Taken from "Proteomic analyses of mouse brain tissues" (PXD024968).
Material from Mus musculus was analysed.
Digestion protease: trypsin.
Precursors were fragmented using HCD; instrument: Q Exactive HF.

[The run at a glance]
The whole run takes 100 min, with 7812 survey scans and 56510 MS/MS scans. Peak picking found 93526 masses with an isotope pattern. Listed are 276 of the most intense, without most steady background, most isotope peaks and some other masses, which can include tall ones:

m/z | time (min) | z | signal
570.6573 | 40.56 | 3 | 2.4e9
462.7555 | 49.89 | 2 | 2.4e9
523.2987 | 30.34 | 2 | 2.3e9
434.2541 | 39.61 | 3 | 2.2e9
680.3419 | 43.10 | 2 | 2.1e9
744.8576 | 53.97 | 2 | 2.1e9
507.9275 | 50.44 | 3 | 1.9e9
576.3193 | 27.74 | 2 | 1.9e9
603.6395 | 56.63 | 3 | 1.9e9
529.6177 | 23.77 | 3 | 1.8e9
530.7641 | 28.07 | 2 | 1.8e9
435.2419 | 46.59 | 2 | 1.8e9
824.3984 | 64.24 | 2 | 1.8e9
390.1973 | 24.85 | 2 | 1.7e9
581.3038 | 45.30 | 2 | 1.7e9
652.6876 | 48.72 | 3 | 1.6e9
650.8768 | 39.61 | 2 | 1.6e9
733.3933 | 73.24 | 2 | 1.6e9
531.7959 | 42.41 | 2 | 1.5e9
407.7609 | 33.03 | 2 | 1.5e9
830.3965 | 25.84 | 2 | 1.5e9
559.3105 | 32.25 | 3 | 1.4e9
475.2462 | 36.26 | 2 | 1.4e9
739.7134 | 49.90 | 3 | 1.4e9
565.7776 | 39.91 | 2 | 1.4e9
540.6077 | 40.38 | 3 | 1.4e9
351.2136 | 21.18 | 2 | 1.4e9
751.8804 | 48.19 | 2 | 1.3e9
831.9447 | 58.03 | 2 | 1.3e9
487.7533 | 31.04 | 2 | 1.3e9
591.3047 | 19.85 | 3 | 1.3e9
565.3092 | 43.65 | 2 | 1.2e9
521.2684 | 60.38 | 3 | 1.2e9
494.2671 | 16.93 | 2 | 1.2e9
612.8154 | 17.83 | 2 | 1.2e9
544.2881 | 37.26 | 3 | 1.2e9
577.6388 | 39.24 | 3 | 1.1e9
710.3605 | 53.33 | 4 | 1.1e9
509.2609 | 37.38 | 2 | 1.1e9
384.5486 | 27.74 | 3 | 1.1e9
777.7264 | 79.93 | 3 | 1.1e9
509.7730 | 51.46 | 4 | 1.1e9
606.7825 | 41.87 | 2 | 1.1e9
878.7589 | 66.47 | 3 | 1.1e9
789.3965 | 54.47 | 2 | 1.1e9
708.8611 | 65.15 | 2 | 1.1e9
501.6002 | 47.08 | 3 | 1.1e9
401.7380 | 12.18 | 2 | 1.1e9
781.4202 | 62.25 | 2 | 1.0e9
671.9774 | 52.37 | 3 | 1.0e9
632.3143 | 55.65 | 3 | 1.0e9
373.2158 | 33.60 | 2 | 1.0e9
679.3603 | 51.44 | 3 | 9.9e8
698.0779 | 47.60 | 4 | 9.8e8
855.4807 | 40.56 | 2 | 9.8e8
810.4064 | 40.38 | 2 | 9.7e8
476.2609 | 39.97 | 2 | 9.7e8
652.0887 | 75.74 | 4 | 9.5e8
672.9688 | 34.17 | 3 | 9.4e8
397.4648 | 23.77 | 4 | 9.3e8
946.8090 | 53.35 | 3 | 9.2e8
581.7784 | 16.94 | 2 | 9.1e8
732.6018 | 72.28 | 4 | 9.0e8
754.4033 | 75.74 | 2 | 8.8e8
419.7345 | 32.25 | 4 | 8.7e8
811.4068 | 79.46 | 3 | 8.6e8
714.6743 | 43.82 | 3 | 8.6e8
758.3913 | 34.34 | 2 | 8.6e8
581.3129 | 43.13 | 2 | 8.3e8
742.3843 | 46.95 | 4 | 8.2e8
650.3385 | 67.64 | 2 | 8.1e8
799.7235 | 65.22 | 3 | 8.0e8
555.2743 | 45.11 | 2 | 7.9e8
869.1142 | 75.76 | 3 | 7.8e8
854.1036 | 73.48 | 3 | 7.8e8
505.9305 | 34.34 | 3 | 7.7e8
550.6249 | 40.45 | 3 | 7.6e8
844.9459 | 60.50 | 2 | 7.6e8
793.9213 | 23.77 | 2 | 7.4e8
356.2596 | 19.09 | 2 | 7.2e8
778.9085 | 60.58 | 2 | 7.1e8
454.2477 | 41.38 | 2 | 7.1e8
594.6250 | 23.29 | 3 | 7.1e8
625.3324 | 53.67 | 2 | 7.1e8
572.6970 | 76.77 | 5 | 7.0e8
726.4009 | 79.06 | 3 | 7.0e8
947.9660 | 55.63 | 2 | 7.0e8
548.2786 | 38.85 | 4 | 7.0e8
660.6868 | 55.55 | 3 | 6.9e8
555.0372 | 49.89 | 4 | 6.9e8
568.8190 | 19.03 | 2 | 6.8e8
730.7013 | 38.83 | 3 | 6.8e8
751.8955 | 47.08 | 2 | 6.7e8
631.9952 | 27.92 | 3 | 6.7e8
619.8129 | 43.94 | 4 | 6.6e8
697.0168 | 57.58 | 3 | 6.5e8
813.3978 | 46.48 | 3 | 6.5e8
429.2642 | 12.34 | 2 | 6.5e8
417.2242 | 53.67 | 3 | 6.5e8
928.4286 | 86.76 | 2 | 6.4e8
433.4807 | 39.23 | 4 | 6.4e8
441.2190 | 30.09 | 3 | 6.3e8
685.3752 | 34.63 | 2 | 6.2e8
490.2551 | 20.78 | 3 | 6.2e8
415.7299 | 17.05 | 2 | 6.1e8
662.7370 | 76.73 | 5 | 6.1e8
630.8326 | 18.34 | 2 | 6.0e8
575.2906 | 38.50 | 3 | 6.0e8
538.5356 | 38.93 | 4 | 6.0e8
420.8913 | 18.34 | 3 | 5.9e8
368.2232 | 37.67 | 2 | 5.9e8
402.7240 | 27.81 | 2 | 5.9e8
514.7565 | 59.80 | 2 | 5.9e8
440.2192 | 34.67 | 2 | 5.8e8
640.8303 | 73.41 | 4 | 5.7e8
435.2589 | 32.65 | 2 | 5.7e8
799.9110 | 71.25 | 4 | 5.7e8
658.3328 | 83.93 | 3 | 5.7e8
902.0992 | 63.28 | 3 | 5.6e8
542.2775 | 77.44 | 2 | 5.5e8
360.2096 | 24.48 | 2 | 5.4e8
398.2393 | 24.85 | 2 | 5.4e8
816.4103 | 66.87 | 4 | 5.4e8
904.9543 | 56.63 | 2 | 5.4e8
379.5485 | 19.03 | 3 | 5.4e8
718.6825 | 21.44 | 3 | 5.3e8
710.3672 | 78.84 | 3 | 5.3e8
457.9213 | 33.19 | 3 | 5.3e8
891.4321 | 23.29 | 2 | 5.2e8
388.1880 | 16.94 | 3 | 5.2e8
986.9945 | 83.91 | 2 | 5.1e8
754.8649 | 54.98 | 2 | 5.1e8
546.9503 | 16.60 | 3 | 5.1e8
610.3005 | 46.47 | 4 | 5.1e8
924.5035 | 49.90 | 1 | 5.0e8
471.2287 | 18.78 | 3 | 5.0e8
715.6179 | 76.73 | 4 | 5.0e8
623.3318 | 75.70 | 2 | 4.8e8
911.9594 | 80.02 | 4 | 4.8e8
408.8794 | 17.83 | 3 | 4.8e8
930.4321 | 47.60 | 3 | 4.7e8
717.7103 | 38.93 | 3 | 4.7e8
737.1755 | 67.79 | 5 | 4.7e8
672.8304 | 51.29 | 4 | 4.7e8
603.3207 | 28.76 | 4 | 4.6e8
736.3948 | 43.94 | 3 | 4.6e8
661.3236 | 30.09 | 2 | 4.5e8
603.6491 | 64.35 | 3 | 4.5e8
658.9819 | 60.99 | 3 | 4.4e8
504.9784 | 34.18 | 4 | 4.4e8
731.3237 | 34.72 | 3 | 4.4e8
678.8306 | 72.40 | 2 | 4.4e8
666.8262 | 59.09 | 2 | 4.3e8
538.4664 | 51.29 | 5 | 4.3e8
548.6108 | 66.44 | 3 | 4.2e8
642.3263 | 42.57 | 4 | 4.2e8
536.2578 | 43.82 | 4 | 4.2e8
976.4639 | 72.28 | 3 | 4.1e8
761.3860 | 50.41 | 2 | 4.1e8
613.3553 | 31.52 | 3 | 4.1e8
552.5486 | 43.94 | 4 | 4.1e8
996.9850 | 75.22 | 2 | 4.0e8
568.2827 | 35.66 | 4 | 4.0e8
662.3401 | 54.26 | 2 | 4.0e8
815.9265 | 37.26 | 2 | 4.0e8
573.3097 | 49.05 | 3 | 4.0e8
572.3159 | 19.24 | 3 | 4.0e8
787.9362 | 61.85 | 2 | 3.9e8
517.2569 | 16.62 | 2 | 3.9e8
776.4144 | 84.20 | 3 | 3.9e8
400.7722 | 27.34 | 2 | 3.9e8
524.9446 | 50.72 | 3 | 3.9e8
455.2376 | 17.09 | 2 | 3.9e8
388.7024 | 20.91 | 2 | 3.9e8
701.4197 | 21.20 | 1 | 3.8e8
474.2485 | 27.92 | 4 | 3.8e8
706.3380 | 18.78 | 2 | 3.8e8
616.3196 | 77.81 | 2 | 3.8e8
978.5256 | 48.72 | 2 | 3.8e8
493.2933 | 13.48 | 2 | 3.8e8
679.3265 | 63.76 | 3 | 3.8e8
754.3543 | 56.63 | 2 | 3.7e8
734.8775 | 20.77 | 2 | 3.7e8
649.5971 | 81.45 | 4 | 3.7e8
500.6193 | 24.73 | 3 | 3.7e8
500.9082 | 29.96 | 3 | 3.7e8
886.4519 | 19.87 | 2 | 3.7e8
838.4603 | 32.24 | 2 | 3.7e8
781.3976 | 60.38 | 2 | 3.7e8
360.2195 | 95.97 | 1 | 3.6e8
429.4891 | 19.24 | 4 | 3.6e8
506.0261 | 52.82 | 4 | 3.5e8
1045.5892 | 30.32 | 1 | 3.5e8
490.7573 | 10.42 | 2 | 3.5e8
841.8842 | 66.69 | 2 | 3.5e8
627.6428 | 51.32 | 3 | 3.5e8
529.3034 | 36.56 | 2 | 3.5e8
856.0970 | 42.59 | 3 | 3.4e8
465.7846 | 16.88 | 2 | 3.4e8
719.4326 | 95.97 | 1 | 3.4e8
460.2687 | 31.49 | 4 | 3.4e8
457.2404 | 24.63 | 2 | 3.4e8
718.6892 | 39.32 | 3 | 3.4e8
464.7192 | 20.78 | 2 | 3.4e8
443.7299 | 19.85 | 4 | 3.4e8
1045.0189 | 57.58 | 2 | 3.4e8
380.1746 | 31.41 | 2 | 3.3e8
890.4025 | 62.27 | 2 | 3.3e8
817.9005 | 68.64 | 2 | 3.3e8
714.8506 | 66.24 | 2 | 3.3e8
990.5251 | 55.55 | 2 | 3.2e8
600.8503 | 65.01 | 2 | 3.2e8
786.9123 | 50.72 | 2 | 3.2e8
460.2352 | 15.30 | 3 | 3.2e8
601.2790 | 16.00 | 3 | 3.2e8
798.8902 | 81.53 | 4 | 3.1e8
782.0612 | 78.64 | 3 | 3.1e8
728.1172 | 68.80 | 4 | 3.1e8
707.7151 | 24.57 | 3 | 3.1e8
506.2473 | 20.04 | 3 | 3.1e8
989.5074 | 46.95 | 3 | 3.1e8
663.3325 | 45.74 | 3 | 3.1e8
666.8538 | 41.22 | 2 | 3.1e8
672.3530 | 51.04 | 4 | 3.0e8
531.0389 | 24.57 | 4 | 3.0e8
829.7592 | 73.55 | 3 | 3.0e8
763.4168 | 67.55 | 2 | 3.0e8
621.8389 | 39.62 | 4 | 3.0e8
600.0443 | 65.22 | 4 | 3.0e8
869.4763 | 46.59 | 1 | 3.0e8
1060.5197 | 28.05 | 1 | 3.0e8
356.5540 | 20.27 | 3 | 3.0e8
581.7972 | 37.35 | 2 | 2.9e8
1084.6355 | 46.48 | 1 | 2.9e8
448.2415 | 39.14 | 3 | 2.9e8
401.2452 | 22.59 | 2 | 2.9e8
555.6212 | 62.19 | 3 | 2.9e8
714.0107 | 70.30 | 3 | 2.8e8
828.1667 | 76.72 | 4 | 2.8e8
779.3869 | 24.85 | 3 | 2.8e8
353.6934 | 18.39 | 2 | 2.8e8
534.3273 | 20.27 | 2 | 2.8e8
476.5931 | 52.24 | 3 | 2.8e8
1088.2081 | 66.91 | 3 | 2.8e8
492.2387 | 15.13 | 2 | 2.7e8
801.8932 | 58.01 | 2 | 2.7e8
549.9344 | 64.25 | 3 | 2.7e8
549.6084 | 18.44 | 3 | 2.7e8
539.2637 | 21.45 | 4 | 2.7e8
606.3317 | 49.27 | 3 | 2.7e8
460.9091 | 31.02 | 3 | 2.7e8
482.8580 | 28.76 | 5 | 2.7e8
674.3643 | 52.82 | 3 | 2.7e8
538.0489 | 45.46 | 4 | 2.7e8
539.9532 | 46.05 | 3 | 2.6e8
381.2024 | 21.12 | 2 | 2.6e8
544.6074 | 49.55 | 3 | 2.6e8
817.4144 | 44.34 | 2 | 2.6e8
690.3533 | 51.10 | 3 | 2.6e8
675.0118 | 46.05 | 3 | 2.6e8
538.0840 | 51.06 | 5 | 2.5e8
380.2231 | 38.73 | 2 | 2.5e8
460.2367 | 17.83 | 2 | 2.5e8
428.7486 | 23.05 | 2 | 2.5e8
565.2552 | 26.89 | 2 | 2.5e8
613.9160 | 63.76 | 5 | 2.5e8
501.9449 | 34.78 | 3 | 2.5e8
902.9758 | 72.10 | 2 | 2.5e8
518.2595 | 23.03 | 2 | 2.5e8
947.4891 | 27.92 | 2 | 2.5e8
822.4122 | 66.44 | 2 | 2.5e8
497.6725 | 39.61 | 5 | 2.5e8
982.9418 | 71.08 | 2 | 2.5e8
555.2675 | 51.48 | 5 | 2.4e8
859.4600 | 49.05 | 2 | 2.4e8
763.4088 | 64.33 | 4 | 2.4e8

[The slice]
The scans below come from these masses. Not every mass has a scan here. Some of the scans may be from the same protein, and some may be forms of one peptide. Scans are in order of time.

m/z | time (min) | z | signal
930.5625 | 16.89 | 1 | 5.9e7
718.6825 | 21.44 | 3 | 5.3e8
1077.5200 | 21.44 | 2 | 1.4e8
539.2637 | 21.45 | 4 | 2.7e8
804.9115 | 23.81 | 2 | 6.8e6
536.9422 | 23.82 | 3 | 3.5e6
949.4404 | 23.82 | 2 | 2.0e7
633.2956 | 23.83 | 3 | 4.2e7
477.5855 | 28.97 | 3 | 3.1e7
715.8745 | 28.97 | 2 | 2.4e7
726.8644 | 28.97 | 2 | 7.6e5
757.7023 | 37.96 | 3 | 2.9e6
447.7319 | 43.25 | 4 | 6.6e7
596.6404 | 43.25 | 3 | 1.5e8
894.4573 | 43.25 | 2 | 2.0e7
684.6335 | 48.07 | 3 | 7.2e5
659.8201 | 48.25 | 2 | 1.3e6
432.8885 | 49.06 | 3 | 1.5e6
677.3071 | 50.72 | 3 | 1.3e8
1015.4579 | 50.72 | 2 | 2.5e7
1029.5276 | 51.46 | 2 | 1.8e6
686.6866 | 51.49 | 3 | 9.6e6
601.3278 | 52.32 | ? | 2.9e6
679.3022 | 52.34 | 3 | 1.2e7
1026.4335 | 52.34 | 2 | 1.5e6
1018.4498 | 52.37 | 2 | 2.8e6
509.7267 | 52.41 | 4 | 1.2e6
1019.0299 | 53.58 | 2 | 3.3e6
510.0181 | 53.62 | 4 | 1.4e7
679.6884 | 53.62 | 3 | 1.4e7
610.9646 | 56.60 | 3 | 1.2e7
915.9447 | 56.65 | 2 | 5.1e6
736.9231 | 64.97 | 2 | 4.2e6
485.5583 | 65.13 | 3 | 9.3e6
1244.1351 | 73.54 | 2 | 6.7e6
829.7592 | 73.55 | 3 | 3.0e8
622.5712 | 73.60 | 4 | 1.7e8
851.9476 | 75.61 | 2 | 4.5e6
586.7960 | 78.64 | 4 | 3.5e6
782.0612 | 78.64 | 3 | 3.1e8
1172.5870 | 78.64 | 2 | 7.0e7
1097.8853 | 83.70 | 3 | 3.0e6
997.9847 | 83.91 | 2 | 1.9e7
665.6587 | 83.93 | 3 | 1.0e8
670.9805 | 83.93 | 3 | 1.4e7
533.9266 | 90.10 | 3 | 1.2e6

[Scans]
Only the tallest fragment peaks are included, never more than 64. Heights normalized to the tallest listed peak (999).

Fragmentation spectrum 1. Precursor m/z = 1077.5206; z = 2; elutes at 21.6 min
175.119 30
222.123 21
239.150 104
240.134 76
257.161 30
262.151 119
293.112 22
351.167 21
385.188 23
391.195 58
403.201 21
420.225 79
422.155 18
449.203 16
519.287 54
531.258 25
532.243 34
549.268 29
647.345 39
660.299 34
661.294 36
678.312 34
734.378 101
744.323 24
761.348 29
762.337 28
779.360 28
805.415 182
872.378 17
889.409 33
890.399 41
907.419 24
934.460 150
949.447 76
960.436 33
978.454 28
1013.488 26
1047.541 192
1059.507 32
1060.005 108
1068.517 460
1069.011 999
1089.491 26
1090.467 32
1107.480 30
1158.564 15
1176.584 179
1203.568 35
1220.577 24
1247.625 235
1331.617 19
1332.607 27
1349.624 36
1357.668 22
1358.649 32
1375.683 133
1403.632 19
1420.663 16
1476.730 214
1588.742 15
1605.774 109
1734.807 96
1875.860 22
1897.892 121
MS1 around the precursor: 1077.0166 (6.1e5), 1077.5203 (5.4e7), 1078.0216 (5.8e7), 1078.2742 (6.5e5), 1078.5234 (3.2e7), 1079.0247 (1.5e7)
Annotated peaks:
y1	175.12
b2-H2O	239.15
b2-NH3	240.13
b2	257.16
y2	262.15
internal-YE	293.11
y3	391.20
b3-NH3	403.20
b3	420.23
internal-YEE	422.16
y4	519.29
b4-H2O	531.26
b4-NH3	532.24
b4	549.27
y5	647.35
b5-H2O	660.30
b5-NH3	661.29
b5	678.31
y6	734.38
b6-H2O	761.35
b6-NH3	762.34
b6	779.36
y7	805.42
b7-H2O	889.41
b7-NH3	890.40
b7	907.42
y8	934.46
y16²⁺	949.45
b8-H2O	960.44
b8	978.45
y17²⁺	1013.49
y9	1047.54
parent-H2O²⁺	1068.52
parent-NH3²⁺	1069.01
b9-H2O	1089.49
b9-NH3	1090.47
y10-H2O	1158.56
y10	1176.58
b10-NH3	1203.57
b10	1220.58
y11	1247.63
b11-H2O	1331.62
b11-NH3	1332.61
b11	1349.62
y12-H2O	1357.67
y12-NH3	1358.65
y12	1375.68
b12-NH3	1403.63
b12	1420.66
y13	1476.73
y14-NH3	1588.74
y14	1605.77
y15	1734.81
b16-NH3	1875.86
y16	1897.89
Proposed peptide: QKYEETQAELEASQKESR
Confidence: 0.99
From: Myosin-4 (Myh4, Q5SX39)

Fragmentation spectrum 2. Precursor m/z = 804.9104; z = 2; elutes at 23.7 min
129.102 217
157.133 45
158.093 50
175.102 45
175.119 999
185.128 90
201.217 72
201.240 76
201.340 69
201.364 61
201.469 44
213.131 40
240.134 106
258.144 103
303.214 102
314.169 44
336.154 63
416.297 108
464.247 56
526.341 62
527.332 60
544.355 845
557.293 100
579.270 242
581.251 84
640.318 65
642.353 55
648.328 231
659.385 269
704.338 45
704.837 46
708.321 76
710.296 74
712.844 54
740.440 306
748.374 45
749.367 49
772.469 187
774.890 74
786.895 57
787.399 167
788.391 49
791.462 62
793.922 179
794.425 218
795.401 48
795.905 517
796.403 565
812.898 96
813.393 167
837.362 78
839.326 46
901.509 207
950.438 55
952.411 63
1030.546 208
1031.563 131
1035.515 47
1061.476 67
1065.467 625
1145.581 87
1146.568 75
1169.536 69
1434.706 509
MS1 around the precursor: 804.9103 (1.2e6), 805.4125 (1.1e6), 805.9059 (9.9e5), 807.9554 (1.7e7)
Annotated peaks:
a2	157.13
y1-NH3	158.09
y1	175.12
b2	185.13
y2	303.21
b3	336.15
y3	416.30
b4	464.25
y4-NH3	527.33
y4	544.36
b5	579.27
y5-NH3	642.35
y5	659.39
y11-NH3²⁺	704.34
y11-NH3²⁺ M+1	704.84
b6	708.32
y11²⁺	712.84
y12²⁺	748.37
y6	772.47
parent-H2O²⁺	795.91
parent-NH3²⁺	796.40
b7	837.36
y7	901.51
b8	950.44
y8	1030.55
b9	1065.47
y9	1145.58
b12	1434.71
Proposed peptide: IAEKDEEIDQLKR + a sodium ion in place of a proton (+21.982 Da) (site open)
Confidence: 0.90
From: Myosin-4 (Myh4, Q5SX39) (or a close relative)

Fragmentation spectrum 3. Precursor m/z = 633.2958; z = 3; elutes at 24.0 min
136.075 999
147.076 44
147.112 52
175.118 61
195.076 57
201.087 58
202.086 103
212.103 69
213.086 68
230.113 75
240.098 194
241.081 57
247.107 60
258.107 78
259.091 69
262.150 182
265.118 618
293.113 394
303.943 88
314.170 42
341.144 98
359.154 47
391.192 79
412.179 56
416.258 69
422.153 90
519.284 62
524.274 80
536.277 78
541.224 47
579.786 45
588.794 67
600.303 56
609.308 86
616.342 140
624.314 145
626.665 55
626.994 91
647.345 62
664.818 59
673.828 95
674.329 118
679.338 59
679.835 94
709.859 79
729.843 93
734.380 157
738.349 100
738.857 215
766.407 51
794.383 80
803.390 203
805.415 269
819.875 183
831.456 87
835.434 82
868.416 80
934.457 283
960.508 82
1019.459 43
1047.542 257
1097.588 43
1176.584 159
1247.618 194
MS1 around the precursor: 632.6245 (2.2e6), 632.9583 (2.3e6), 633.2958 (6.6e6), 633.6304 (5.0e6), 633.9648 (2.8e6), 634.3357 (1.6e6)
Relative to scan 1, the neutral mass is about 256.16 Da lighter. The peaks in common include that scan's y4, y5, y6, y7, y8, y9, y10 and y11. Moved by the same mass: that scan's b4 to 293.11 (b2 here), b5 to 422.15 (b3 here).
Annotated peaks:
immonium Y	136.08
y1	175.12
internal-AE	201.09
internal-TQ-H2O	212.10
internal-TQ	230.11
internal-EE-H2O	241.08
internal-EE	259.09
y2	262.15
a2	265.12
b2	293.11
internal-AEL	314.17
internal-ETQ-H2O	341.14
internal-ETQ	359.15
y3	391.19
b3	422.15
y4	519.28
y9²⁺	524.27
y10-H2O²⁺	579.79
y10²⁺	588.79
y11²⁺	624.31
y5	647.35
y12-H2O²⁺	679.34
y12-NH3²⁺	679.84
y6	734.38
y14-H2O²⁺	794.38
y14²⁺	803.39
y7	805.42
y8	934.46
y9	1047.54
y10	1176.58
y11	1247.62
Proposed peptide: YEETQAELEASQKESR
Confidence: 0.99
From: Myosin-4 (Myh4, Q5SX39)

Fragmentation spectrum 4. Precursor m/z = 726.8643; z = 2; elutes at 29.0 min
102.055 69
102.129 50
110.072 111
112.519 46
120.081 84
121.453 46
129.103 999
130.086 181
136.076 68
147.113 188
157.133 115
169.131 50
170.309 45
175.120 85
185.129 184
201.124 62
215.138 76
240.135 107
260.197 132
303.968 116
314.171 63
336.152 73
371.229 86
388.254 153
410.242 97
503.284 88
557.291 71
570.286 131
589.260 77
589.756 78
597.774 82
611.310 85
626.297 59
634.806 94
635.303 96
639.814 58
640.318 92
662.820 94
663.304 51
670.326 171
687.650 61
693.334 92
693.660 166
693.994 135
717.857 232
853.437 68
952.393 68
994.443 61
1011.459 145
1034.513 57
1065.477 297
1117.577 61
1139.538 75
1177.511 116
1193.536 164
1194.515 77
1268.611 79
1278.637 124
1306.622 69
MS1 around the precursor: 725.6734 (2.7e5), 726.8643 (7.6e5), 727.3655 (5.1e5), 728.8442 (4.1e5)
Compared with scan 2, this peptide measures about 156.09 Da lighter. Recurring here: that scan's b2 and b9. Shifted by that mass, divided by the ion's charge: scan 2's y3 to 260.20 (y2 here), y4 to 388.25 (y3 here), y5 to 503.28 (y4 here), y11²⁺ to 634.81 (y10²⁺ here), y12²⁺ to 670.33 (y11²⁺ here).
Annotated peaks:
immonium E	102.06
y1-H2O	129.10
y1-NH3	130.09
y1	147.11
a2	157.13
b2	185.13
y2	260.20
b3	314.17
y3-NH3	371.23
y3	388.25
y4	503.28
b5	557.29
y9²⁺	570.29
y10-NH3²⁺	626.30
y10²⁺	634.81
y10²⁺ M+1	635.30
y11²⁺	670.33
parent-H2O²⁺	717.86
y8-NH3	994.44
y8	1011.46
b9	1065.48
y9	1139.54
b10	1193.54
y10	1268.61
b11	1306.62
Proposed peptide: IAEKDEEIDQLK with a sodium ion in place of a proton (+21.982 Da); the site is not settled
Confidence: 0.90
From: Myosin-4 (Myh4, Q5SX39) (or a close relative)

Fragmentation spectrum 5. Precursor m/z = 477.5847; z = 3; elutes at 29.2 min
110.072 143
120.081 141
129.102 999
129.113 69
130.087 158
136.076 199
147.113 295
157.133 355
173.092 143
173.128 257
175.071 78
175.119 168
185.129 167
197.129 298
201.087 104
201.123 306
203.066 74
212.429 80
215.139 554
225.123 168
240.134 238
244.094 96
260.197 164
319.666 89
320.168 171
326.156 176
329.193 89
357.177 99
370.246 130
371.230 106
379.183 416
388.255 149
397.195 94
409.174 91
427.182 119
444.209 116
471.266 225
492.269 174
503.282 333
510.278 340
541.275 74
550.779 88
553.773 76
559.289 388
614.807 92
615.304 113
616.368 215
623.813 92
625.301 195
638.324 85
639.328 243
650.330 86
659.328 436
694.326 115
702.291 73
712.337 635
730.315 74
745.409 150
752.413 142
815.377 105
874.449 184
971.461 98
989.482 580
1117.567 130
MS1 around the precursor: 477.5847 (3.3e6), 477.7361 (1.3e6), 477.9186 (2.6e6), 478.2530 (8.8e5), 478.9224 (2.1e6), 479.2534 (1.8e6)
Against scan 4, this peptide measures about 21.98 Da lighter. The peaks in common include scan 4's b2, y1, y2, y3 and y4. Shifted by that mass, divided by the ion's charge: that scan's y8 to 989.48, y9 to 1117.57, y9²⁺ to 559.29, y10²⁺ to 623.81, y11²⁺ to 659.33.
Annotated peaks:
y1-H2O	129.10
y1-NH3	130.09
y1	147.11
a2	157.13
b2	185.13
y2	260.20
internal-IDQ	357.18
y3-H2O	370.25
y3-NH3	371.23
y3	388.26
internal-AEKD	444.21
y4	503.28
y9-NH3²⁺	550.78
y9²⁺	559.29
y10-H2O²⁺	614.81
y10-NH3²⁺	615.30
y5	616.37
y10²⁺	623.81
y11-H2O²⁺	650.33
y11²⁺	659.33
y6	745.41
b7	815.38
y7	874.45
y8-H2O	971.46
y8	989.48
y9	1117.57
Proposed peptide: IAEKDEEIDQLK
Confidence: 0.99
From: Myosin-4 (Myh4, Q5SX39) (or a close relative)

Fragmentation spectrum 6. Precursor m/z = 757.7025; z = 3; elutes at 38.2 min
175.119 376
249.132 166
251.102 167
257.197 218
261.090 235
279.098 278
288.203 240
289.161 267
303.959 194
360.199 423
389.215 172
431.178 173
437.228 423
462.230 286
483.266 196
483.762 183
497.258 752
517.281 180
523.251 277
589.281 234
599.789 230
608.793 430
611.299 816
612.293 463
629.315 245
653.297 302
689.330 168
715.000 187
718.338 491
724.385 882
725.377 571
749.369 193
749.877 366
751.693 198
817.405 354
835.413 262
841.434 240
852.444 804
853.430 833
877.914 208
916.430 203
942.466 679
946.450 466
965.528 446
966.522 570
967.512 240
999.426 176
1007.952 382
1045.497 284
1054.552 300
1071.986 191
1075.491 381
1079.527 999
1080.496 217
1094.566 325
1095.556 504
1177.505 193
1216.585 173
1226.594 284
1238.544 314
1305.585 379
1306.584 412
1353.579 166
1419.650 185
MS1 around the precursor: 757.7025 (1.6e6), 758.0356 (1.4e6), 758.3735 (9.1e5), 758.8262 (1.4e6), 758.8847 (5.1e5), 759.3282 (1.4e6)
Annotated peaks:
y1	175.12
y4²⁺	249.13
b2	257.20
internal-ME	261.09
y2	289.16
y3	360.20
y8²⁺	483.76
y4	497.26
b4	517.28
b9²⁺	523.25
y5	611.30
b11²⁺	653.30
b6	689.33
y18³⁺	715.00
y6	724.39
parent-H2O³⁺	751.69
y7	853.43
y15²⁺	877.91
y8	966.52
y17-NH3²⁺	999.43
y17²⁺	1007.95
b9	1045.50
y18²⁺	1071.99
y9	1095.56
y10	1226.59
b11	1305.59
b11 M+1	1306.58
Proposed peptide: KKMEGDLNEMEIQ[Deamidated]LNHANR
Confidence: 0.55
Alternative assignments: KKMEGDLNEMEIQLN[Deamidated]HANR (0.15)
The fragments leave the site open.
From: Myosin-4 (Myh4, Q5SX39) (or a close relative), if the peptide is right

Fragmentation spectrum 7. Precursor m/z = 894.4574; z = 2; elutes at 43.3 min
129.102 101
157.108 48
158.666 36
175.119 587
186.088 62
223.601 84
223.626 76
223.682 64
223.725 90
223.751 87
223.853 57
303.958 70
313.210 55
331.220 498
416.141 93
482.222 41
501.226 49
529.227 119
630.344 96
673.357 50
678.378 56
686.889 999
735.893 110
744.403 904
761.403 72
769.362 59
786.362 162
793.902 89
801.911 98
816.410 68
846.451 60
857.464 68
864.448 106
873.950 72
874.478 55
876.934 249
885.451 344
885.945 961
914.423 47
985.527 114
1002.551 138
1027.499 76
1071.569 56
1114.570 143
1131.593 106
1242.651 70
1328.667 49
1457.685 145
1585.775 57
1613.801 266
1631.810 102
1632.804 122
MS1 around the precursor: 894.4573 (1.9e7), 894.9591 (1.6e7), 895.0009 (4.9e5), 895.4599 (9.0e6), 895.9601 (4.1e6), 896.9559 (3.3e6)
Annotated peaks:
y1-H2O	157.11
y1	175.12
b2	186.09
y2-H2O	313.21
y2	331.22
b4	416.14
a5	501.23
b5	529.23
y10²⁺	630.34
y5-NH3	673.36
y11-NH3²⁺	678.38
y11²⁺	686.89
y12-NH3²⁺	735.89
y12²⁺	744.40
y6	761.40
b7	786.36
y13²⁺	801.91
y7-NH3	857.46
y7	874.48
parent-H2O²⁺	885.45
parent-NH3²⁺	885.95
b8	914.42
y8-NH3	985.53
y8	1002.55
b9	1027.50
y9-NH3	1114.57
y9	1131.59
y10-NH3	1242.65
b12	1328.67
b13	1457.69
y13-NH3	1585.78
b14	1613.80
Proposed peptide: GQDDLKEQLAMVERR
Confidence: 0.99
From: Myosin-4 (Myh4, Q5SX39)

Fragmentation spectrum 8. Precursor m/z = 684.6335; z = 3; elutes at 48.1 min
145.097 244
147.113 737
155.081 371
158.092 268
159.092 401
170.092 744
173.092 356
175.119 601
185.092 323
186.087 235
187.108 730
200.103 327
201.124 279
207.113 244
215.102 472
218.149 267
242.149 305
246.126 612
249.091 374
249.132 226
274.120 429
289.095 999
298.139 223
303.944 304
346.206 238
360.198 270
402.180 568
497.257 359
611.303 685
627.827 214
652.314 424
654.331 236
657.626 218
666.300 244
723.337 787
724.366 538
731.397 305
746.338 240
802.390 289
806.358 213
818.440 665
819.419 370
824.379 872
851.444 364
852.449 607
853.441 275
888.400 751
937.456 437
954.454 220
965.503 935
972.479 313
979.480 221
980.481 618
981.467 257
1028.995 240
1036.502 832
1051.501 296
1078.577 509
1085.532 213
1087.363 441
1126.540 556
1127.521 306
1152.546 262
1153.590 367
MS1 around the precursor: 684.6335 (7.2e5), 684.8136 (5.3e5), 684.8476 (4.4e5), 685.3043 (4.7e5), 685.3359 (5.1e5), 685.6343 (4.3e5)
Annotated peaks:
y1-NH3	158.09
y1	175.12
a2	249.09
y4²⁺	249.13
y3	360.20
y4	497.26
y5	611.30
y13²⁺	802.39
y7	852.45
y15²⁺	888.40
b9	1087.36
Proposed peptide: M[Oxidation]EGDLNEMEIQLNHANR plus a sodium ion in place of a proton (+21.982 Da), site not determined
Confidence: 0.85
Alternative assignments: MEGDLNEM[Oxidation]EIQLNHANR plus a sodium ion in place of a proton (+21.982 Da), site not determined (0.05)
The fragments leave the site open.
From: Myosin-4 (Myh4, Q5SX39) (or a close relative)

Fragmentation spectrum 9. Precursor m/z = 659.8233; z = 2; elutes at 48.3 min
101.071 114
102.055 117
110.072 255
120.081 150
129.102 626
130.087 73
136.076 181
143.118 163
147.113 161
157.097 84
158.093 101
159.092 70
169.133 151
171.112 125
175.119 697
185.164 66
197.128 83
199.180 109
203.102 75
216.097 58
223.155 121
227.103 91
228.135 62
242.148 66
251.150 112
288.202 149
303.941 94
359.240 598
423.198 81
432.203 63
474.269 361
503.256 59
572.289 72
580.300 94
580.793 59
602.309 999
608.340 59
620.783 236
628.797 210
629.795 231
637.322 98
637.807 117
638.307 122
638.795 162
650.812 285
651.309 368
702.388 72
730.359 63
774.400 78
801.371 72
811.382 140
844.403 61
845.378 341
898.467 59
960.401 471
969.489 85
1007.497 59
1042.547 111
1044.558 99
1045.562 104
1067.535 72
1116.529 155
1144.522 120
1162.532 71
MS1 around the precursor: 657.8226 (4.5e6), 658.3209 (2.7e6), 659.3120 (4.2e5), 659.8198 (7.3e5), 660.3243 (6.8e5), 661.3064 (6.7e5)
Annotated peaks:
immonium Q	101.07
immonium H	110.07
y1-NH3	158.09
y1	175.12
y2	288.20
y3	359.24
b7²⁺	423.20
y4	474.27
parent-H2O²⁺	650.81
parent-NH3²⁺	651.31
y6	702.39
b6	730.36
b7	845.38
b8	960.40
a10	1116.53
b10	1144.52
Proposed peptide: DTQLHLDDALR with a sodium ion in place of a proton (+21.982 Da); the site is not settled
Confidence: 0.90
From: Myosin-4 (Myh4, Q5SX39) (or a close relative)

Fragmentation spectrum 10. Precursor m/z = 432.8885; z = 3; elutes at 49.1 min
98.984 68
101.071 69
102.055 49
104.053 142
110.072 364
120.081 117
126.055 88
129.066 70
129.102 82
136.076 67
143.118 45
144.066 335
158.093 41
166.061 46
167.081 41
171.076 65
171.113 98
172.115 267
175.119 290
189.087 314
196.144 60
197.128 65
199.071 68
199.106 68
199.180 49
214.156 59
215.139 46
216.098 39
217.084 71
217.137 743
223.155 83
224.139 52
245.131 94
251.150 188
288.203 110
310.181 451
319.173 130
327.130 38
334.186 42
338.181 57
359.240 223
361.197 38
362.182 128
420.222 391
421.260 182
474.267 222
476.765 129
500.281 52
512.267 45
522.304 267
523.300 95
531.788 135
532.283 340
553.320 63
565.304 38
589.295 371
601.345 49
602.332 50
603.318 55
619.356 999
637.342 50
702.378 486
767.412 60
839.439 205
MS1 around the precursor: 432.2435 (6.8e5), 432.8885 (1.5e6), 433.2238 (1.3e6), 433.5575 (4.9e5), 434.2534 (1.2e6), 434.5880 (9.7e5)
Against scan 9, the neutral mass is about 21.99 Da lighter. Recurring here: that scan's y1, y2, y3, y4 and y6.
Annotated peaks:
immonium Q	101.07
immonium H	110.07
y1-NH3	158.09
y1	175.12
a2	189.09
b2-H2O	199.07
b2	217.08
y2	288.20
b3-H2O	327.13
y3	359.24
y7²⁺	420.22
y4	474.27
y8²⁺	476.77
y9-H2O²⁺	531.79
y9-NH3²⁺	532.28
y5	589.30
y6	702.38
y7	839.44
Proposed peptide: DTQLHLDDALR
Confidence: 0.99
From: Myosin-4 (Myh4, Q5SX39) (or a close relative)

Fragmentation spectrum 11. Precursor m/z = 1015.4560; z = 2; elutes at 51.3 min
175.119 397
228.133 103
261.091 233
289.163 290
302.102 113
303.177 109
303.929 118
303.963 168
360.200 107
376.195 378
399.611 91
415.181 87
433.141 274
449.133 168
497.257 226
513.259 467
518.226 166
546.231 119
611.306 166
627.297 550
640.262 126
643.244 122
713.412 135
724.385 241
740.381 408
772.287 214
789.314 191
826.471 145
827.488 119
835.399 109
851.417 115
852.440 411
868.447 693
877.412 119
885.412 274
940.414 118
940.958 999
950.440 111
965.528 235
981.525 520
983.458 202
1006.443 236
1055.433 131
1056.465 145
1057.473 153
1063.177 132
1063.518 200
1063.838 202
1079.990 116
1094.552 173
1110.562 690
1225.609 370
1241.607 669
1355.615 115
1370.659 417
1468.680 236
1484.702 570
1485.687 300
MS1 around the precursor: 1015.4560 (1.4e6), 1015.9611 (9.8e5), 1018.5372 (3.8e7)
Annotated peaks:
y1	175.12
b2	261.09
y2	289.16
internal-EGD	302.10
y3	376.20
internal-EGDL	415.18
b4	433.14
y4	513.26
b5	546.23
y5	627.30
b6-NH3	643.24
y6	740.38
b7-NH3	772.29
b7	789.31
y7-NH3	851.42
y7	868.45
y15²⁺	885.41
y8	981.53
parent-H2O²⁺	1006.44
y9	1110.56
y10	1241.61
y11	1370.66
y12	1484.70
Proposed peptide: MEGDLNEMEIQLNHSNR
Confidence: 0.90
From: Myosin-1 (Myh1, Q5SX40) (or a close relative)

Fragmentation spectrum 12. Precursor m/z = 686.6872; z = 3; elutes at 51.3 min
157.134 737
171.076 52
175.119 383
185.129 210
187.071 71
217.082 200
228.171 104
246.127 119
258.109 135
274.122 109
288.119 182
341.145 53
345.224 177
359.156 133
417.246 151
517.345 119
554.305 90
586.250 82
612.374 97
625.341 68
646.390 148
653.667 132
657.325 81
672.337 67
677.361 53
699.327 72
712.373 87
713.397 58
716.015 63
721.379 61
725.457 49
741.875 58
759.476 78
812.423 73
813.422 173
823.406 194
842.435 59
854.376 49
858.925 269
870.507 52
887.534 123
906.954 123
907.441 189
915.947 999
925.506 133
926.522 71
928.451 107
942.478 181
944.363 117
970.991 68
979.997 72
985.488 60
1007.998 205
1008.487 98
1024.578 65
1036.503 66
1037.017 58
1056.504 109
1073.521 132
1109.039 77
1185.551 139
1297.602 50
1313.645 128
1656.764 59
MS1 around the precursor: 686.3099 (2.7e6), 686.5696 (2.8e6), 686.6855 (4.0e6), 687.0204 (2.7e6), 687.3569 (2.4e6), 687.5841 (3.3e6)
Annotated peaks:
y1	175.12
b2	228.17
y4	517.35
y5	646.39
y16³⁺	653.67
y11²⁺	677.36
y12²⁺	741.88
y6	759.48
y13²⁺	823.41
y14²⁺	858.93
y7-NH3	870.51
y7	887.53
y15-NH3²⁺	907.44
y15²⁺	915.95
b16²⁺	942.48
y16-H2O²⁺	970.99
y16²⁺	980.00
b9	1056.50
Proposed peptide: VKNAYEESLDQLETLKR + a sodium ion in place of a proton (+21.982 Da) (site open)
Confidence: 0.90
From: Myosin-4 (Myh4, Q5SX39)

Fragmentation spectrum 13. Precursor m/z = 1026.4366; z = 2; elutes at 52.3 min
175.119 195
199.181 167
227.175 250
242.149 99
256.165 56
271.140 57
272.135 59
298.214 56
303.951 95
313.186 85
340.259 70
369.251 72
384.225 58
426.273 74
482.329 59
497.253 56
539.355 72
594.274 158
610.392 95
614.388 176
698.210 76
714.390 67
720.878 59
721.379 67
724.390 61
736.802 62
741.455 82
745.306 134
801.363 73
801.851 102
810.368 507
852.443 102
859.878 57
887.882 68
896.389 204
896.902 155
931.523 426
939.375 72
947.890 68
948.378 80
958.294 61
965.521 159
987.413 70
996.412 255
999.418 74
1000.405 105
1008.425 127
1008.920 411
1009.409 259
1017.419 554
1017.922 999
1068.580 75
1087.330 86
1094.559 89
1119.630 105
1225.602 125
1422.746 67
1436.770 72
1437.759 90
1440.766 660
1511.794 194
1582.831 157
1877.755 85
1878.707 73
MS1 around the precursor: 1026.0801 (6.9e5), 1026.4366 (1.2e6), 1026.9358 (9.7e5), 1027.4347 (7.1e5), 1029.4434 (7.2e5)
Annotated peaks: no assignments
Proposed peptide: none found

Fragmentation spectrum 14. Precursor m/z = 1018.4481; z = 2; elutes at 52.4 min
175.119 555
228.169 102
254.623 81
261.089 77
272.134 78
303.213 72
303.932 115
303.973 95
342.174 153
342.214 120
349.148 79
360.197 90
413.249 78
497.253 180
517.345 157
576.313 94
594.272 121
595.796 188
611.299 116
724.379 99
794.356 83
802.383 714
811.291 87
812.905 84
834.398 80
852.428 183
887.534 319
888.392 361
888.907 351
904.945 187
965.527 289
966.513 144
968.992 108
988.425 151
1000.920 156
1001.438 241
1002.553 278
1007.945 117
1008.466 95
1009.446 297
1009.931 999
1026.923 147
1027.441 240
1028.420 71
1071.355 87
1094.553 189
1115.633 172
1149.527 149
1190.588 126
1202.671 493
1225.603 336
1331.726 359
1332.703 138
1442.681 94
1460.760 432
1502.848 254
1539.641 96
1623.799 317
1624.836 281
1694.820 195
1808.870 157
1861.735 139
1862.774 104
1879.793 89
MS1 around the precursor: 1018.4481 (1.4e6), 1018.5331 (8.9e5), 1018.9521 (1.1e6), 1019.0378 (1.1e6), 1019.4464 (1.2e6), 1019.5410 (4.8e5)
Compared with scan 8, this peptide measures about 16.00 Da lighter. The peaks in common include scan 8's y1, y3, y4, y5 and y15²⁺. Moved by the same mass: scan 8's b9 to 1071.36.
Annotated peaks:
y1	175.12
b2	261.09
y2-NH3	272.13
y3	360.20
y4	497.25
y5-NH3	594.27
y5	611.30
y6	724.38
b7	811.29
y7	852.43
y15²⁺	888.39
y8	965.53
parent-H2O²⁺	1009.45
parent-NH3²⁺	1009.93
b9	1071.36
y9	1094.55
y10	1225.60
b13	1539.64
b16	1861.74
Proposed peptide: MEGDLNEMEIQLNHANR + a sodium ion in place of a proton (+21.982 Da) (site open)
Confidence: 0.90
From: Myosin-4 (Myh4, Q5SX39) (or a close relative)

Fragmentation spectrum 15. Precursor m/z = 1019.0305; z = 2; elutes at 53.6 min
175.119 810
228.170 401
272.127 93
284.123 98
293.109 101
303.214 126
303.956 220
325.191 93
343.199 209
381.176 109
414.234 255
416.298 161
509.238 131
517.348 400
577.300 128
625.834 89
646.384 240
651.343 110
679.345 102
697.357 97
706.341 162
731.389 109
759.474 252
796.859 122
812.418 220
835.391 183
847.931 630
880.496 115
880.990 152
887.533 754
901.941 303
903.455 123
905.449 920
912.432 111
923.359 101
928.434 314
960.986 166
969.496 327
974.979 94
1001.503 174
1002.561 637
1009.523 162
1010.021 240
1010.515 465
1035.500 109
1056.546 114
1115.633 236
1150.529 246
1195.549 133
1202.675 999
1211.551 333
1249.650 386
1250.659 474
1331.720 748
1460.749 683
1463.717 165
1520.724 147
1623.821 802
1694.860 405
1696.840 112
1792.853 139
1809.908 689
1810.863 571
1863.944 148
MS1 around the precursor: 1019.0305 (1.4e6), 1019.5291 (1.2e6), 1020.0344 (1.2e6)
Relative to scan 12, this peptide measures about 20.99 Da lighter. Shared peaks include scan 12's b2, y1, y4, y5, y6 and y7. Moved by the same mass, divided by the ion's charge: scan 12's b9 to 1035.50, y15²⁺ to 905.45, y16²⁺ to 969.50.
Annotated peaks:
y1	175.12
b2	228.17
y2	303.21
b3-H2O	325.19
b3	343.20
b4	414.23
y3	416.30
y4	517.35
b5	577.30
y5	646.38
b6	706.34
y6	759.47
y13²⁺	812.42
b7	835.39
y14²⁺	847.93
y7	887.53
y15²⁺	905.45
y16-NH3²⁺	960.99
y16²⁺	969.50
y8	1002.56
parent-H2O²⁺	1010.02
parent-NH3²⁺	1010.52
b9	1035.50
y9	1115.63
b10	1150.53
y10	1202.68
y11	1331.72
y12	1460.75
b13	1520.72
y13	1623.82
y14	1694.86
y15-NH3	1792.85
Proposed peptide: VKN[Deamidated]AYEESLDQLETLKR
Confidence: 0.99
From: Myosin-4 (Myh4, Q5SX39)

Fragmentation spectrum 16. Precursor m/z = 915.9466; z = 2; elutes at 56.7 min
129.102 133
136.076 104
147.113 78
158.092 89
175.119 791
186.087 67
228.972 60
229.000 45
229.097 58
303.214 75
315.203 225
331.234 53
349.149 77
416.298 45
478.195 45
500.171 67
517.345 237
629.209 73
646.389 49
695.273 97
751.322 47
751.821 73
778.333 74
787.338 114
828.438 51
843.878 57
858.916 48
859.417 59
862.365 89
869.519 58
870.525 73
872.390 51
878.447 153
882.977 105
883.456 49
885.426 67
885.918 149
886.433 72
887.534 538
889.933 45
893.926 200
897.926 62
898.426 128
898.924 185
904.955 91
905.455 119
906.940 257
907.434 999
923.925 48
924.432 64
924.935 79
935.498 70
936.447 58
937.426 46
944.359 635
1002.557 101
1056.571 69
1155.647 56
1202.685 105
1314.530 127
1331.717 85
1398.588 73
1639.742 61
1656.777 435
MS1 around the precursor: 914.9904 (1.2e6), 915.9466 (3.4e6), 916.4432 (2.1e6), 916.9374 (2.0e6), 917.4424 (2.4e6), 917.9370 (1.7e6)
Against scan 12, this peptide measures about 227.16 Da lighter. Shared peaks include that scan's y1, y4, y5, y7 and y14²⁺.
Annotated peaks:
immonium Y	136.08
a2	158.09
y1	175.12
b2	186.09
y2	303.21
b3	349.15
y3	416.30
b4	500.17
y4	517.35
b5	629.21
y5	646.39
y14²⁺	858.92
y14²⁺ M+1	859.42
y7-H2O	869.52
y7	887.53
parent-H2O²⁺	906.94
parent-NH3²⁺	907.43
b8	944.36
y8	1002.56
y10	1202.69
b11	1314.53
y11	1331.72
b12-NH3	1398.59
b14-NH3	1639.74
b14	1656.78
Proposed peptide: NAYEESLDQLETLKR plus a sodium ion in place of a proton (+21.982 Da), site not determined
Confidence: 0.90
From: Myosin-4 (Myh4, Q5SX39) (or a close relative)

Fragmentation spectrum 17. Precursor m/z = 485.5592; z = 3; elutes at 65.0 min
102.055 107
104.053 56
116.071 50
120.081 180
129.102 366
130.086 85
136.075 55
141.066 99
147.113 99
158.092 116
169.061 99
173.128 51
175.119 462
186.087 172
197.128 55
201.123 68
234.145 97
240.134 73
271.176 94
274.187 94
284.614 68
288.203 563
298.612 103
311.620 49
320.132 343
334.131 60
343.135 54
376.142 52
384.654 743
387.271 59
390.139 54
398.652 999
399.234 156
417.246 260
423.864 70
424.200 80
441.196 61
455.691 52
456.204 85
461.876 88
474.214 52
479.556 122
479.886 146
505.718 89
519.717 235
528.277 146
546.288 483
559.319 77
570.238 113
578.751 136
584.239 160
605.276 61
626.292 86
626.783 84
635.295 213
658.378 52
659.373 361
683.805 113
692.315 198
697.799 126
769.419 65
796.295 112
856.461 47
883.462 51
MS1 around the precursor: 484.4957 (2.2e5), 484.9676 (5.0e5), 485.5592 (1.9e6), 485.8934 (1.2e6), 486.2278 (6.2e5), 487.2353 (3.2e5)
Annotated peaks:
immonium E	102.06
immonium M	104.05
a2	158.09
b2-NH3	169.06
y1	175.12
b2	186.09
a3	271.18
y2	288.20
y3-H2O	399.23
y3	417.25
y10³⁺	423.86
y10³⁺ M+1	424.20
y11³⁺	461.88
parent-H2O³⁺	479.56
parent-NH3³⁺	479.89
y4-H2O	528.28
y4	546.29
y9-NH3²⁺	570.24
y9²⁺	578.75
y10-H2O²⁺	626.29
y10-NH3²⁺	626.78
y10²⁺	635.30
y5	659.37
y11-NH3²⁺	683.81
y11²⁺	692.32
b7	796.30
Proposed peptide: ANLMQAEIEELR plus a calcium ion in place of two protons (+37.947 Da), site not determined
Confidence: 0.90
From: Myosin-4 (Myh4, Q5SX39)

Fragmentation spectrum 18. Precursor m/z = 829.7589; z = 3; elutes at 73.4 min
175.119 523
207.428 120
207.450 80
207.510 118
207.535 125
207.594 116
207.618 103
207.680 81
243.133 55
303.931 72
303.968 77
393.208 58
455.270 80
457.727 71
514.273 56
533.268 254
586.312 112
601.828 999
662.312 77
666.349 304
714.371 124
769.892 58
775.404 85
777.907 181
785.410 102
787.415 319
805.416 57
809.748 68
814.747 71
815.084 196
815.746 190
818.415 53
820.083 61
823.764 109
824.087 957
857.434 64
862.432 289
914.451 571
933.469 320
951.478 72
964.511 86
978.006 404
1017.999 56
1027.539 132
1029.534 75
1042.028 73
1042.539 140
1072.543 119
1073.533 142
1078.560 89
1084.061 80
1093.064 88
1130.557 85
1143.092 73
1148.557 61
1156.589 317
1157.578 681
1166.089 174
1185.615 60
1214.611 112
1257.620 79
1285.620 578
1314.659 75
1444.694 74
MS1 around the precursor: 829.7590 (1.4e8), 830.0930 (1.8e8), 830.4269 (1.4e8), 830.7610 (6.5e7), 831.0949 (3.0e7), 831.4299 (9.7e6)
Annotated peaks:
y1	175.12
internal-EI	243.13
b7²⁺	393.21
b4	455.27
b8²⁺	457.73
b9²⁺	514.27
y4	533.27
b5	586.31
y10²⁺	601.83
y5	662.31
y11²⁺	666.35
b6	714.37
y6	775.40
b13²⁺	777.91
b7	785.41
y13²⁺	787.42
parent-H2O³⁺	823.76
parent-NH3³⁺	824.09
y7	862.43
b8	914.45
y8	933.47
y16²⁺	951.48
b17²⁺	978.01
b9	1027.54
b18²⁺	1042.03
b18²⁺ M+1	1042.54
y9-NH3	1072.54
y18²⁺	1073.53
b19-NH3²⁺	1084.06
y19²⁺	1130.56
b20-NH3²⁺	1148.56
b10	1156.59
y20-NH3²⁺	1157.58
y20²⁺	1166.09
y10-NH3	1185.62
a11	1257.62
b11	1285.62
y11-NH3	1314.66
Proposed peptide: RANLMQAEIEELRASLEQTER
Confidence: 0.99
From: Myosin-4 (Myh4, Q5SX39)

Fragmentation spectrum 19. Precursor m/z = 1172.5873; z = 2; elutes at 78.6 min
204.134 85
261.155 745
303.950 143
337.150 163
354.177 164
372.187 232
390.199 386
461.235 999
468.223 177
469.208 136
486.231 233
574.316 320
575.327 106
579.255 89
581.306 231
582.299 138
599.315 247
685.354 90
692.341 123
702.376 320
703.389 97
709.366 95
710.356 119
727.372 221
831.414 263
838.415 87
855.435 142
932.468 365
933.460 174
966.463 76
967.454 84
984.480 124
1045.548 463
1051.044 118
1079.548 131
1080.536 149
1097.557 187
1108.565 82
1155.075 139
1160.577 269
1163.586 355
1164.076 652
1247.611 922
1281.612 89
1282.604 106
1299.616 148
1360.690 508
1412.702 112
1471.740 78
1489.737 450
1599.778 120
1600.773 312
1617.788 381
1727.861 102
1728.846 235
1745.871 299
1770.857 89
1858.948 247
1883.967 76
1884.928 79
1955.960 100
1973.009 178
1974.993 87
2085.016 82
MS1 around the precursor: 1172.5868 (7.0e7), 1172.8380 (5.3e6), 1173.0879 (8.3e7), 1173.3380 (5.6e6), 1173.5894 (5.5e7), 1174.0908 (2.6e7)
Annotated peaks:
y2	204.13
y3	261.16
b3-H2O	354.18
b3	372.19
y4	390.20
y5	461.24
b4-H2O	468.22
b4-NH3	469.21
b4	486.23
y6	574.32
b5-H2O	581.31
b5	599.32
y7-NH3	685.35
y7	702.38
b6-H2O	709.37
b6-NH3	710.36
b6	727.37
y8	831.41
b7-NH3	838.42
b7	855.44
y9	932.47
b16-H2O²⁺	933.46
b8-H2O	966.46
b8-NH3	967.45
b8	984.48
y10	1045.55
y19²⁺	1051.04
b9-H2O	1079.55
b9-NH3	1080.54
b9	1097.56
y11	1160.58
parent-H2O²⁺	1163.59
parent-NH3²⁺	1164.08
y12	1247.61
b11-H2O	1281.61
b11-NH3	1282.60
b11	1299.62
y13	1360.69
b12	1412.70
y14-H2O	1471.74
y14	1489.74
y15-H2O	1599.78
y15-NH3	1600.77
y15	1617.79
y16-H2O	1727.86
y16-NH3	1728.85
y16	1745.87
b15	1770.86
y17	1858.95
y18-NH3	1955.96
Proposed peptide: ENKNLQQEISDLTEQIAEGGK
Confidence: 0.99
From: Myosin-4 (Myh4, Q5SX39) (or a close relative)

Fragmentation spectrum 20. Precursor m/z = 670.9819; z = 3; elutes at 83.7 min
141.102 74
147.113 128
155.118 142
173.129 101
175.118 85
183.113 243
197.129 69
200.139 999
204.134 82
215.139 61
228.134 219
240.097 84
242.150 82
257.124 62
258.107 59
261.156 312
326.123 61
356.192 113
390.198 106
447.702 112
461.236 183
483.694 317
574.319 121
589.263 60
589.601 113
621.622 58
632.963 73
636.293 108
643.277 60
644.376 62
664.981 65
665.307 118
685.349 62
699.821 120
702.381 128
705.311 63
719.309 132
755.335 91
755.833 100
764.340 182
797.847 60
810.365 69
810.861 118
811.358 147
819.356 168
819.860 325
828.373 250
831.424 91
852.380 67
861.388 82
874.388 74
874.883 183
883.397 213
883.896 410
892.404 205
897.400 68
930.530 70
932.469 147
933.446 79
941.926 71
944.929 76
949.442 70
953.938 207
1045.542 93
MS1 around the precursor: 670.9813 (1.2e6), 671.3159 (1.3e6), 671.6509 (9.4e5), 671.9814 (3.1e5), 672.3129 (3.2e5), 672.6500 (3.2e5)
Annotated peaks: no assignments
Proposed peptide: no reliable match

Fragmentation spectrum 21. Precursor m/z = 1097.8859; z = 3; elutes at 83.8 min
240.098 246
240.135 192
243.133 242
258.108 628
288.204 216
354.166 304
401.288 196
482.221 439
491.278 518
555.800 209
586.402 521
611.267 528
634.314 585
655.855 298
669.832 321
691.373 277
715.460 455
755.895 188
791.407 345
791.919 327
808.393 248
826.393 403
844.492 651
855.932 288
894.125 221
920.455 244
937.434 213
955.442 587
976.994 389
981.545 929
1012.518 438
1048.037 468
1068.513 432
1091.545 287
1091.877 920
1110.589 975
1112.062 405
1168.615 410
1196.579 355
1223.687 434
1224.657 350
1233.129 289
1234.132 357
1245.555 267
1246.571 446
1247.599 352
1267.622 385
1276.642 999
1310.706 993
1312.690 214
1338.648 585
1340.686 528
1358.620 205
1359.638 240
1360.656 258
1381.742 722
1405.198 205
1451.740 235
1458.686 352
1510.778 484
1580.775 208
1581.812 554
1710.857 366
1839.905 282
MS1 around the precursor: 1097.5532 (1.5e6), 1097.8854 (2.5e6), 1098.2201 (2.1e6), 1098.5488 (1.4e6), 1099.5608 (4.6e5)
Annotated peaks:
internal-QE-H2O	240.10
internal-EL	243.13
internal-QE	258.11
y2	288.20
b6-NH3²⁺	354.17
y3	401.29
y8²⁺	491.28
y9²⁺	555.80
y5	586.40
y11²⁺	655.86
y12²⁺	691.37
y6	715.46
y13²⁺	755.90
b14²⁺	791.41
y7	844.49
y15²⁺	855.93
y16²⁺	920.46
y17²⁺	976.99
y8	981.55
b20²⁺	1091.55
parent-H2O³⁺	1091.88
y9	1110.59
y10	1223.69
y11	1310.71
y12	1381.74
y13	1510.78
y14	1581.81
y15	1710.86
y16	1839.91
Proposed peptide: QID[Dehydrated]QEKSELQASLEEAEASLEHEEGKILR
Confidence: 0.40
Alternative assignments: QIDQE[Dehydrated]KSELQASLEEAEASLEHEEGKILR (0.15); QIDQEKSE[Dehydrated]LQASLEEAEASLEHEEGKILR (0.15); QIDQEKS[Dehydrated]ELQASLEEAEASLEHEEGKILR (0.05)
The fragments leave the site open.
From: Myosin-4 (Myh4, Q5SX39), if the peptide is right

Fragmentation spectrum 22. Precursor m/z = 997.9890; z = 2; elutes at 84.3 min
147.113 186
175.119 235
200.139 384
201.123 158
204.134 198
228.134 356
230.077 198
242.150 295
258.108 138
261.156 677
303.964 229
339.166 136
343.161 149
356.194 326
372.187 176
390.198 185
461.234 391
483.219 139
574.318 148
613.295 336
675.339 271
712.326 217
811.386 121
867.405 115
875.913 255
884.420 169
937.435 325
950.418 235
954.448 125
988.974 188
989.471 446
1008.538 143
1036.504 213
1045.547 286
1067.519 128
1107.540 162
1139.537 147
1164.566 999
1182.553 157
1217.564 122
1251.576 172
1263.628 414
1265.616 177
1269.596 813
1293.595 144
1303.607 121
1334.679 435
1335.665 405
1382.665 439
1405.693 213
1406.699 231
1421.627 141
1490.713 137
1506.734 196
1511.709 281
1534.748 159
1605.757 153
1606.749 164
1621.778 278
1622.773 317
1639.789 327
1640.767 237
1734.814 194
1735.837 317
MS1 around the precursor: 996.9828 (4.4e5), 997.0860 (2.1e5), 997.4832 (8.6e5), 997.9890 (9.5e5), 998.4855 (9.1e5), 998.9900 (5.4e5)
Relative to scan 19, this peptide measures about 349.20 Da lighter. The peaks in common include that scan's y2, y3, y4, y5 and y6.
Annotated peaks:
y1	147.11
a2	200.14
internal-IS	201.12
y2	204.13
b2	228.13
internal-LQ	242.15
internal-QE	258.11
y3	261.16
b3-NH3	339.17
b3	356.19
y4-H2O	372.19
y4	390.20
y5	461.23
y6	574.32
b5	613.30
y15-H2O²⁺	811.39
y16-NH3²⁺	875.91
y16²⁺	884.42
y9-NH3	937.44
y9	954.45
parent-H2O²⁺	988.97
parent-NH3²⁺	989.47
y10	1067.52
y11-H2O	1164.57
y11	1182.55
y12-H2O	1251.58
y12	1269.60
b11	1293.60
y13	1382.67
b12	1421.63
a13	1506.73
y14	1511.71
b13	1534.75
b14	1605.76
b14 M+1	1606.75
y15-H2O	1621.78
y15-NH3	1622.77
y15	1639.79
b15	1734.81
Proposed peptide: NLQQEISDLTEQIAEGGK + a sodium ion in place of a proton (+21.982 Da) (site open)
Confidence: 0.90
From: Myosin-4 (Myh4, Q5SX39) (or a close relative)

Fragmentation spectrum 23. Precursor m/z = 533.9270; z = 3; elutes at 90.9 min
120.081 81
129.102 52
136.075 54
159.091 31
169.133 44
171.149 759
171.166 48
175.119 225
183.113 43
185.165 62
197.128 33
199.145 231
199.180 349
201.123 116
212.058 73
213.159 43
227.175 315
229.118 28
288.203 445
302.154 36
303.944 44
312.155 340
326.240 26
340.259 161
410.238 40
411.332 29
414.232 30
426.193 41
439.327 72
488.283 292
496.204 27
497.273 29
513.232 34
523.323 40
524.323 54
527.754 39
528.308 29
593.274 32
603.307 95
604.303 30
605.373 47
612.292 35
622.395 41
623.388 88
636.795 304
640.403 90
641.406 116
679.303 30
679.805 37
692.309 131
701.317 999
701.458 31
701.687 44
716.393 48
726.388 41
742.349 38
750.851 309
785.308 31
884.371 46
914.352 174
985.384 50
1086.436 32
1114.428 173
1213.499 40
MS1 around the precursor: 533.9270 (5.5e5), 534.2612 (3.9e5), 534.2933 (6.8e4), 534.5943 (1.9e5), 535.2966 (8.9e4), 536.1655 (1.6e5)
Annotated peaks: no assignments
Proposed peptide: unidentified

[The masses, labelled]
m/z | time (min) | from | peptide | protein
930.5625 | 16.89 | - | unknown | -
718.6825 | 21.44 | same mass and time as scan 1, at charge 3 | QKYEETQAELEASQKESR | Myh4
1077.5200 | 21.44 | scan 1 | QKYEETQAELEASQKESR | Myh4
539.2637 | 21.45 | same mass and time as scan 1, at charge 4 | QKYEETQAELEASQKESR | Myh4
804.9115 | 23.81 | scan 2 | IAEKDEEIDQLKR, carrying a sodium ion in place of a proton (+21.982 Da) at an undetermined site | Myh4 (or a close relative)
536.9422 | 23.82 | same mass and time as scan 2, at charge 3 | IAEKDEEIDQLKR with a sodium ion in place of a proton (+21.982 Da); the site is not settled | Myh4 (or a close relative)
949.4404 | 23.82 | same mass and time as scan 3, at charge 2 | YEETQAELEASQKESR | Myh4
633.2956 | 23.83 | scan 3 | YEETQAELEASQKESR | Myh4
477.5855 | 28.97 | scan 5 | IAEKDEEIDQLK | Myh4 (or a close relative)
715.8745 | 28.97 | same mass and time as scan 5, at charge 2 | IAEKDEEIDQLK | Myh4 (or a close relative)
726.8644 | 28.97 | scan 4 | IAEKDEEIDQLK with a sodium ion in place of a proton (+21.982 Da); the site is not settled | Myh4 (or a close relative)
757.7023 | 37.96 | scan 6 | KKMEGDLNEMEIQ[Deamidated]LNHANR (uncertain) | Myh4 (or a close relative), if the peptide is right
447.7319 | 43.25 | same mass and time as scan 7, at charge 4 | GQDDLKEQLAMVERR | Myh4
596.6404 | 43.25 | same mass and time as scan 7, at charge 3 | GQDDLKEQLAMVERR | Myh4
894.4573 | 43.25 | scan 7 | GQDDLKEQLAMVERR | Myh4
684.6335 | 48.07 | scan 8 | M[Oxidation]EGDLNEMEIQLNHANR with a sodium ion in place of a proton (+21.982 Da) (unlocalised) (site uncertain) | Myh4 (or a close relative)
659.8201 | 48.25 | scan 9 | DTQLHLDDALR plus a sodium ion in place of a proton (+21.982 Da), site not determined | Myh4 (or a close relative)
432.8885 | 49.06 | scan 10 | DTQLHLDDALR | Myh4 (or a close relative)
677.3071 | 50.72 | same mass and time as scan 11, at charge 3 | MEGDLNEMEIQLNHSNR | Myh1 (or a close relative)
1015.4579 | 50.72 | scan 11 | MEGDLNEMEIQLNHSNR | Myh1 (or a close relative)
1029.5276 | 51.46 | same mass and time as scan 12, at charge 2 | VKNAYEESLDQLETLKR + a sodium ion in place of a proton (+21.982 Da) (site open) | Myh4
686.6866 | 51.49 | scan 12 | VKNAYEESLDQLETLKR and a sodium ion in place of a proton (+21.982 Da), position not fixed by the fragments | Myh4
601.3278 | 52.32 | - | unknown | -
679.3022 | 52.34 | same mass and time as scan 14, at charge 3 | MEGDLNEMEIQLNHANR + a sodium ion in place of a proton (+21.982 Da) (site open) | Myh4 (or a close relative)
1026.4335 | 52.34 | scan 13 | unknown | -
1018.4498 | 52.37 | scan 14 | MEGDLNEMEIQLNHANR with a sodium ion in place of a proton (+21.982 Da); the site is not settled | Myh4 (or a close relative)
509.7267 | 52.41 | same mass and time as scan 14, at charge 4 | MEGDLNEMEIQLNHANR and a sodium ion in place of a proton (+21.982 Da), position not fixed by the fragments | Myh4 (or a close relative)
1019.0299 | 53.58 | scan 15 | VKN[Deamidated]AYEESLDQLETLKR | Myh4
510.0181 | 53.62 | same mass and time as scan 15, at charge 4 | VKN[Deamidated]AYEESLDQLETLKR | Myh4
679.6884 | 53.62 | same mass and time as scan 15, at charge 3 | VKN[Deamidated]AYEESLDQLETLKR | Myh4
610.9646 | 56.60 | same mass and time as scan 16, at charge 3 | NAYEESLDQLETLKR with a sodium ion in place of a proton (+21.982 Da) (unlocalised) | Myh4 (or a close relative)
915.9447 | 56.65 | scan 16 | NAYEESLDQLETLKR + a sodium ion in place of a proton (+21.982 Da) (site open) | Myh4 (or a close relative)
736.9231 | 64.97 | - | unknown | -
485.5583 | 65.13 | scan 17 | ANLMQAEIEELR with a calcium ion in place of two protons (+37.947 Da); the site is not settled | Myh4
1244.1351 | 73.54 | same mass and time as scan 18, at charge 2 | RANLMQAEIEELRASLEQTER | Myh4
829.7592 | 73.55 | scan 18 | RANLMQAEIEELRASLEQTER | Myh4
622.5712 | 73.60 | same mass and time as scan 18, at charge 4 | RANLMQAEIEELRASLEQTER | Myh4
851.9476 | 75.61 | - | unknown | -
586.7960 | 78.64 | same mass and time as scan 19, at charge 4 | ENKNLQQEISDLTEQIAEGGK | Myh4 (or a close relative)
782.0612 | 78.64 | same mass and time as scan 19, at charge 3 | ENKNLQQEISDLTEQIAEGGK | Myh4 (or a close relative)
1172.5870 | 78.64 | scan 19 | ENKNLQQEISDLTEQIAEGGK | Myh4 (or a close relative)
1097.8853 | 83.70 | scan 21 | QID[Dehydrated]QEKSELQASLEEAEASLEHEEGKILR (only a guess) | Myh4, if the peptide is right
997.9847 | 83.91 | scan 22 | NLQQEISDLTEQIAEGGK with a sodium ion in place of a proton (+21.982 Da) (unlocalised) | Myh4 (or a close relative)
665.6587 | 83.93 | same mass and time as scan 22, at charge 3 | NLQQEISDLTEQIAEGGK + a sodium ion in place of a proton (+21.982 Da) (site open) | Myh4 (or a close relative)
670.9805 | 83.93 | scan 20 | unknown | -
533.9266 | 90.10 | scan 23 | unknown | -

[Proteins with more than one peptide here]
- Scans 1, 2, 3, 4, 5, 7, 8, 9, 10, 12, 14, 15, 16, 17, 18, 19 and 22: 13 peptides of Myosin-4 (Myh4, Q5SX39). These scans cover residues 1462-1479, 1488-1525, 1580-1592, 1622-1638 and 1656-1701 of its 1939 residues. 7 of the peptides could also come from a close relative. Scans 6 and 21 may belong here too.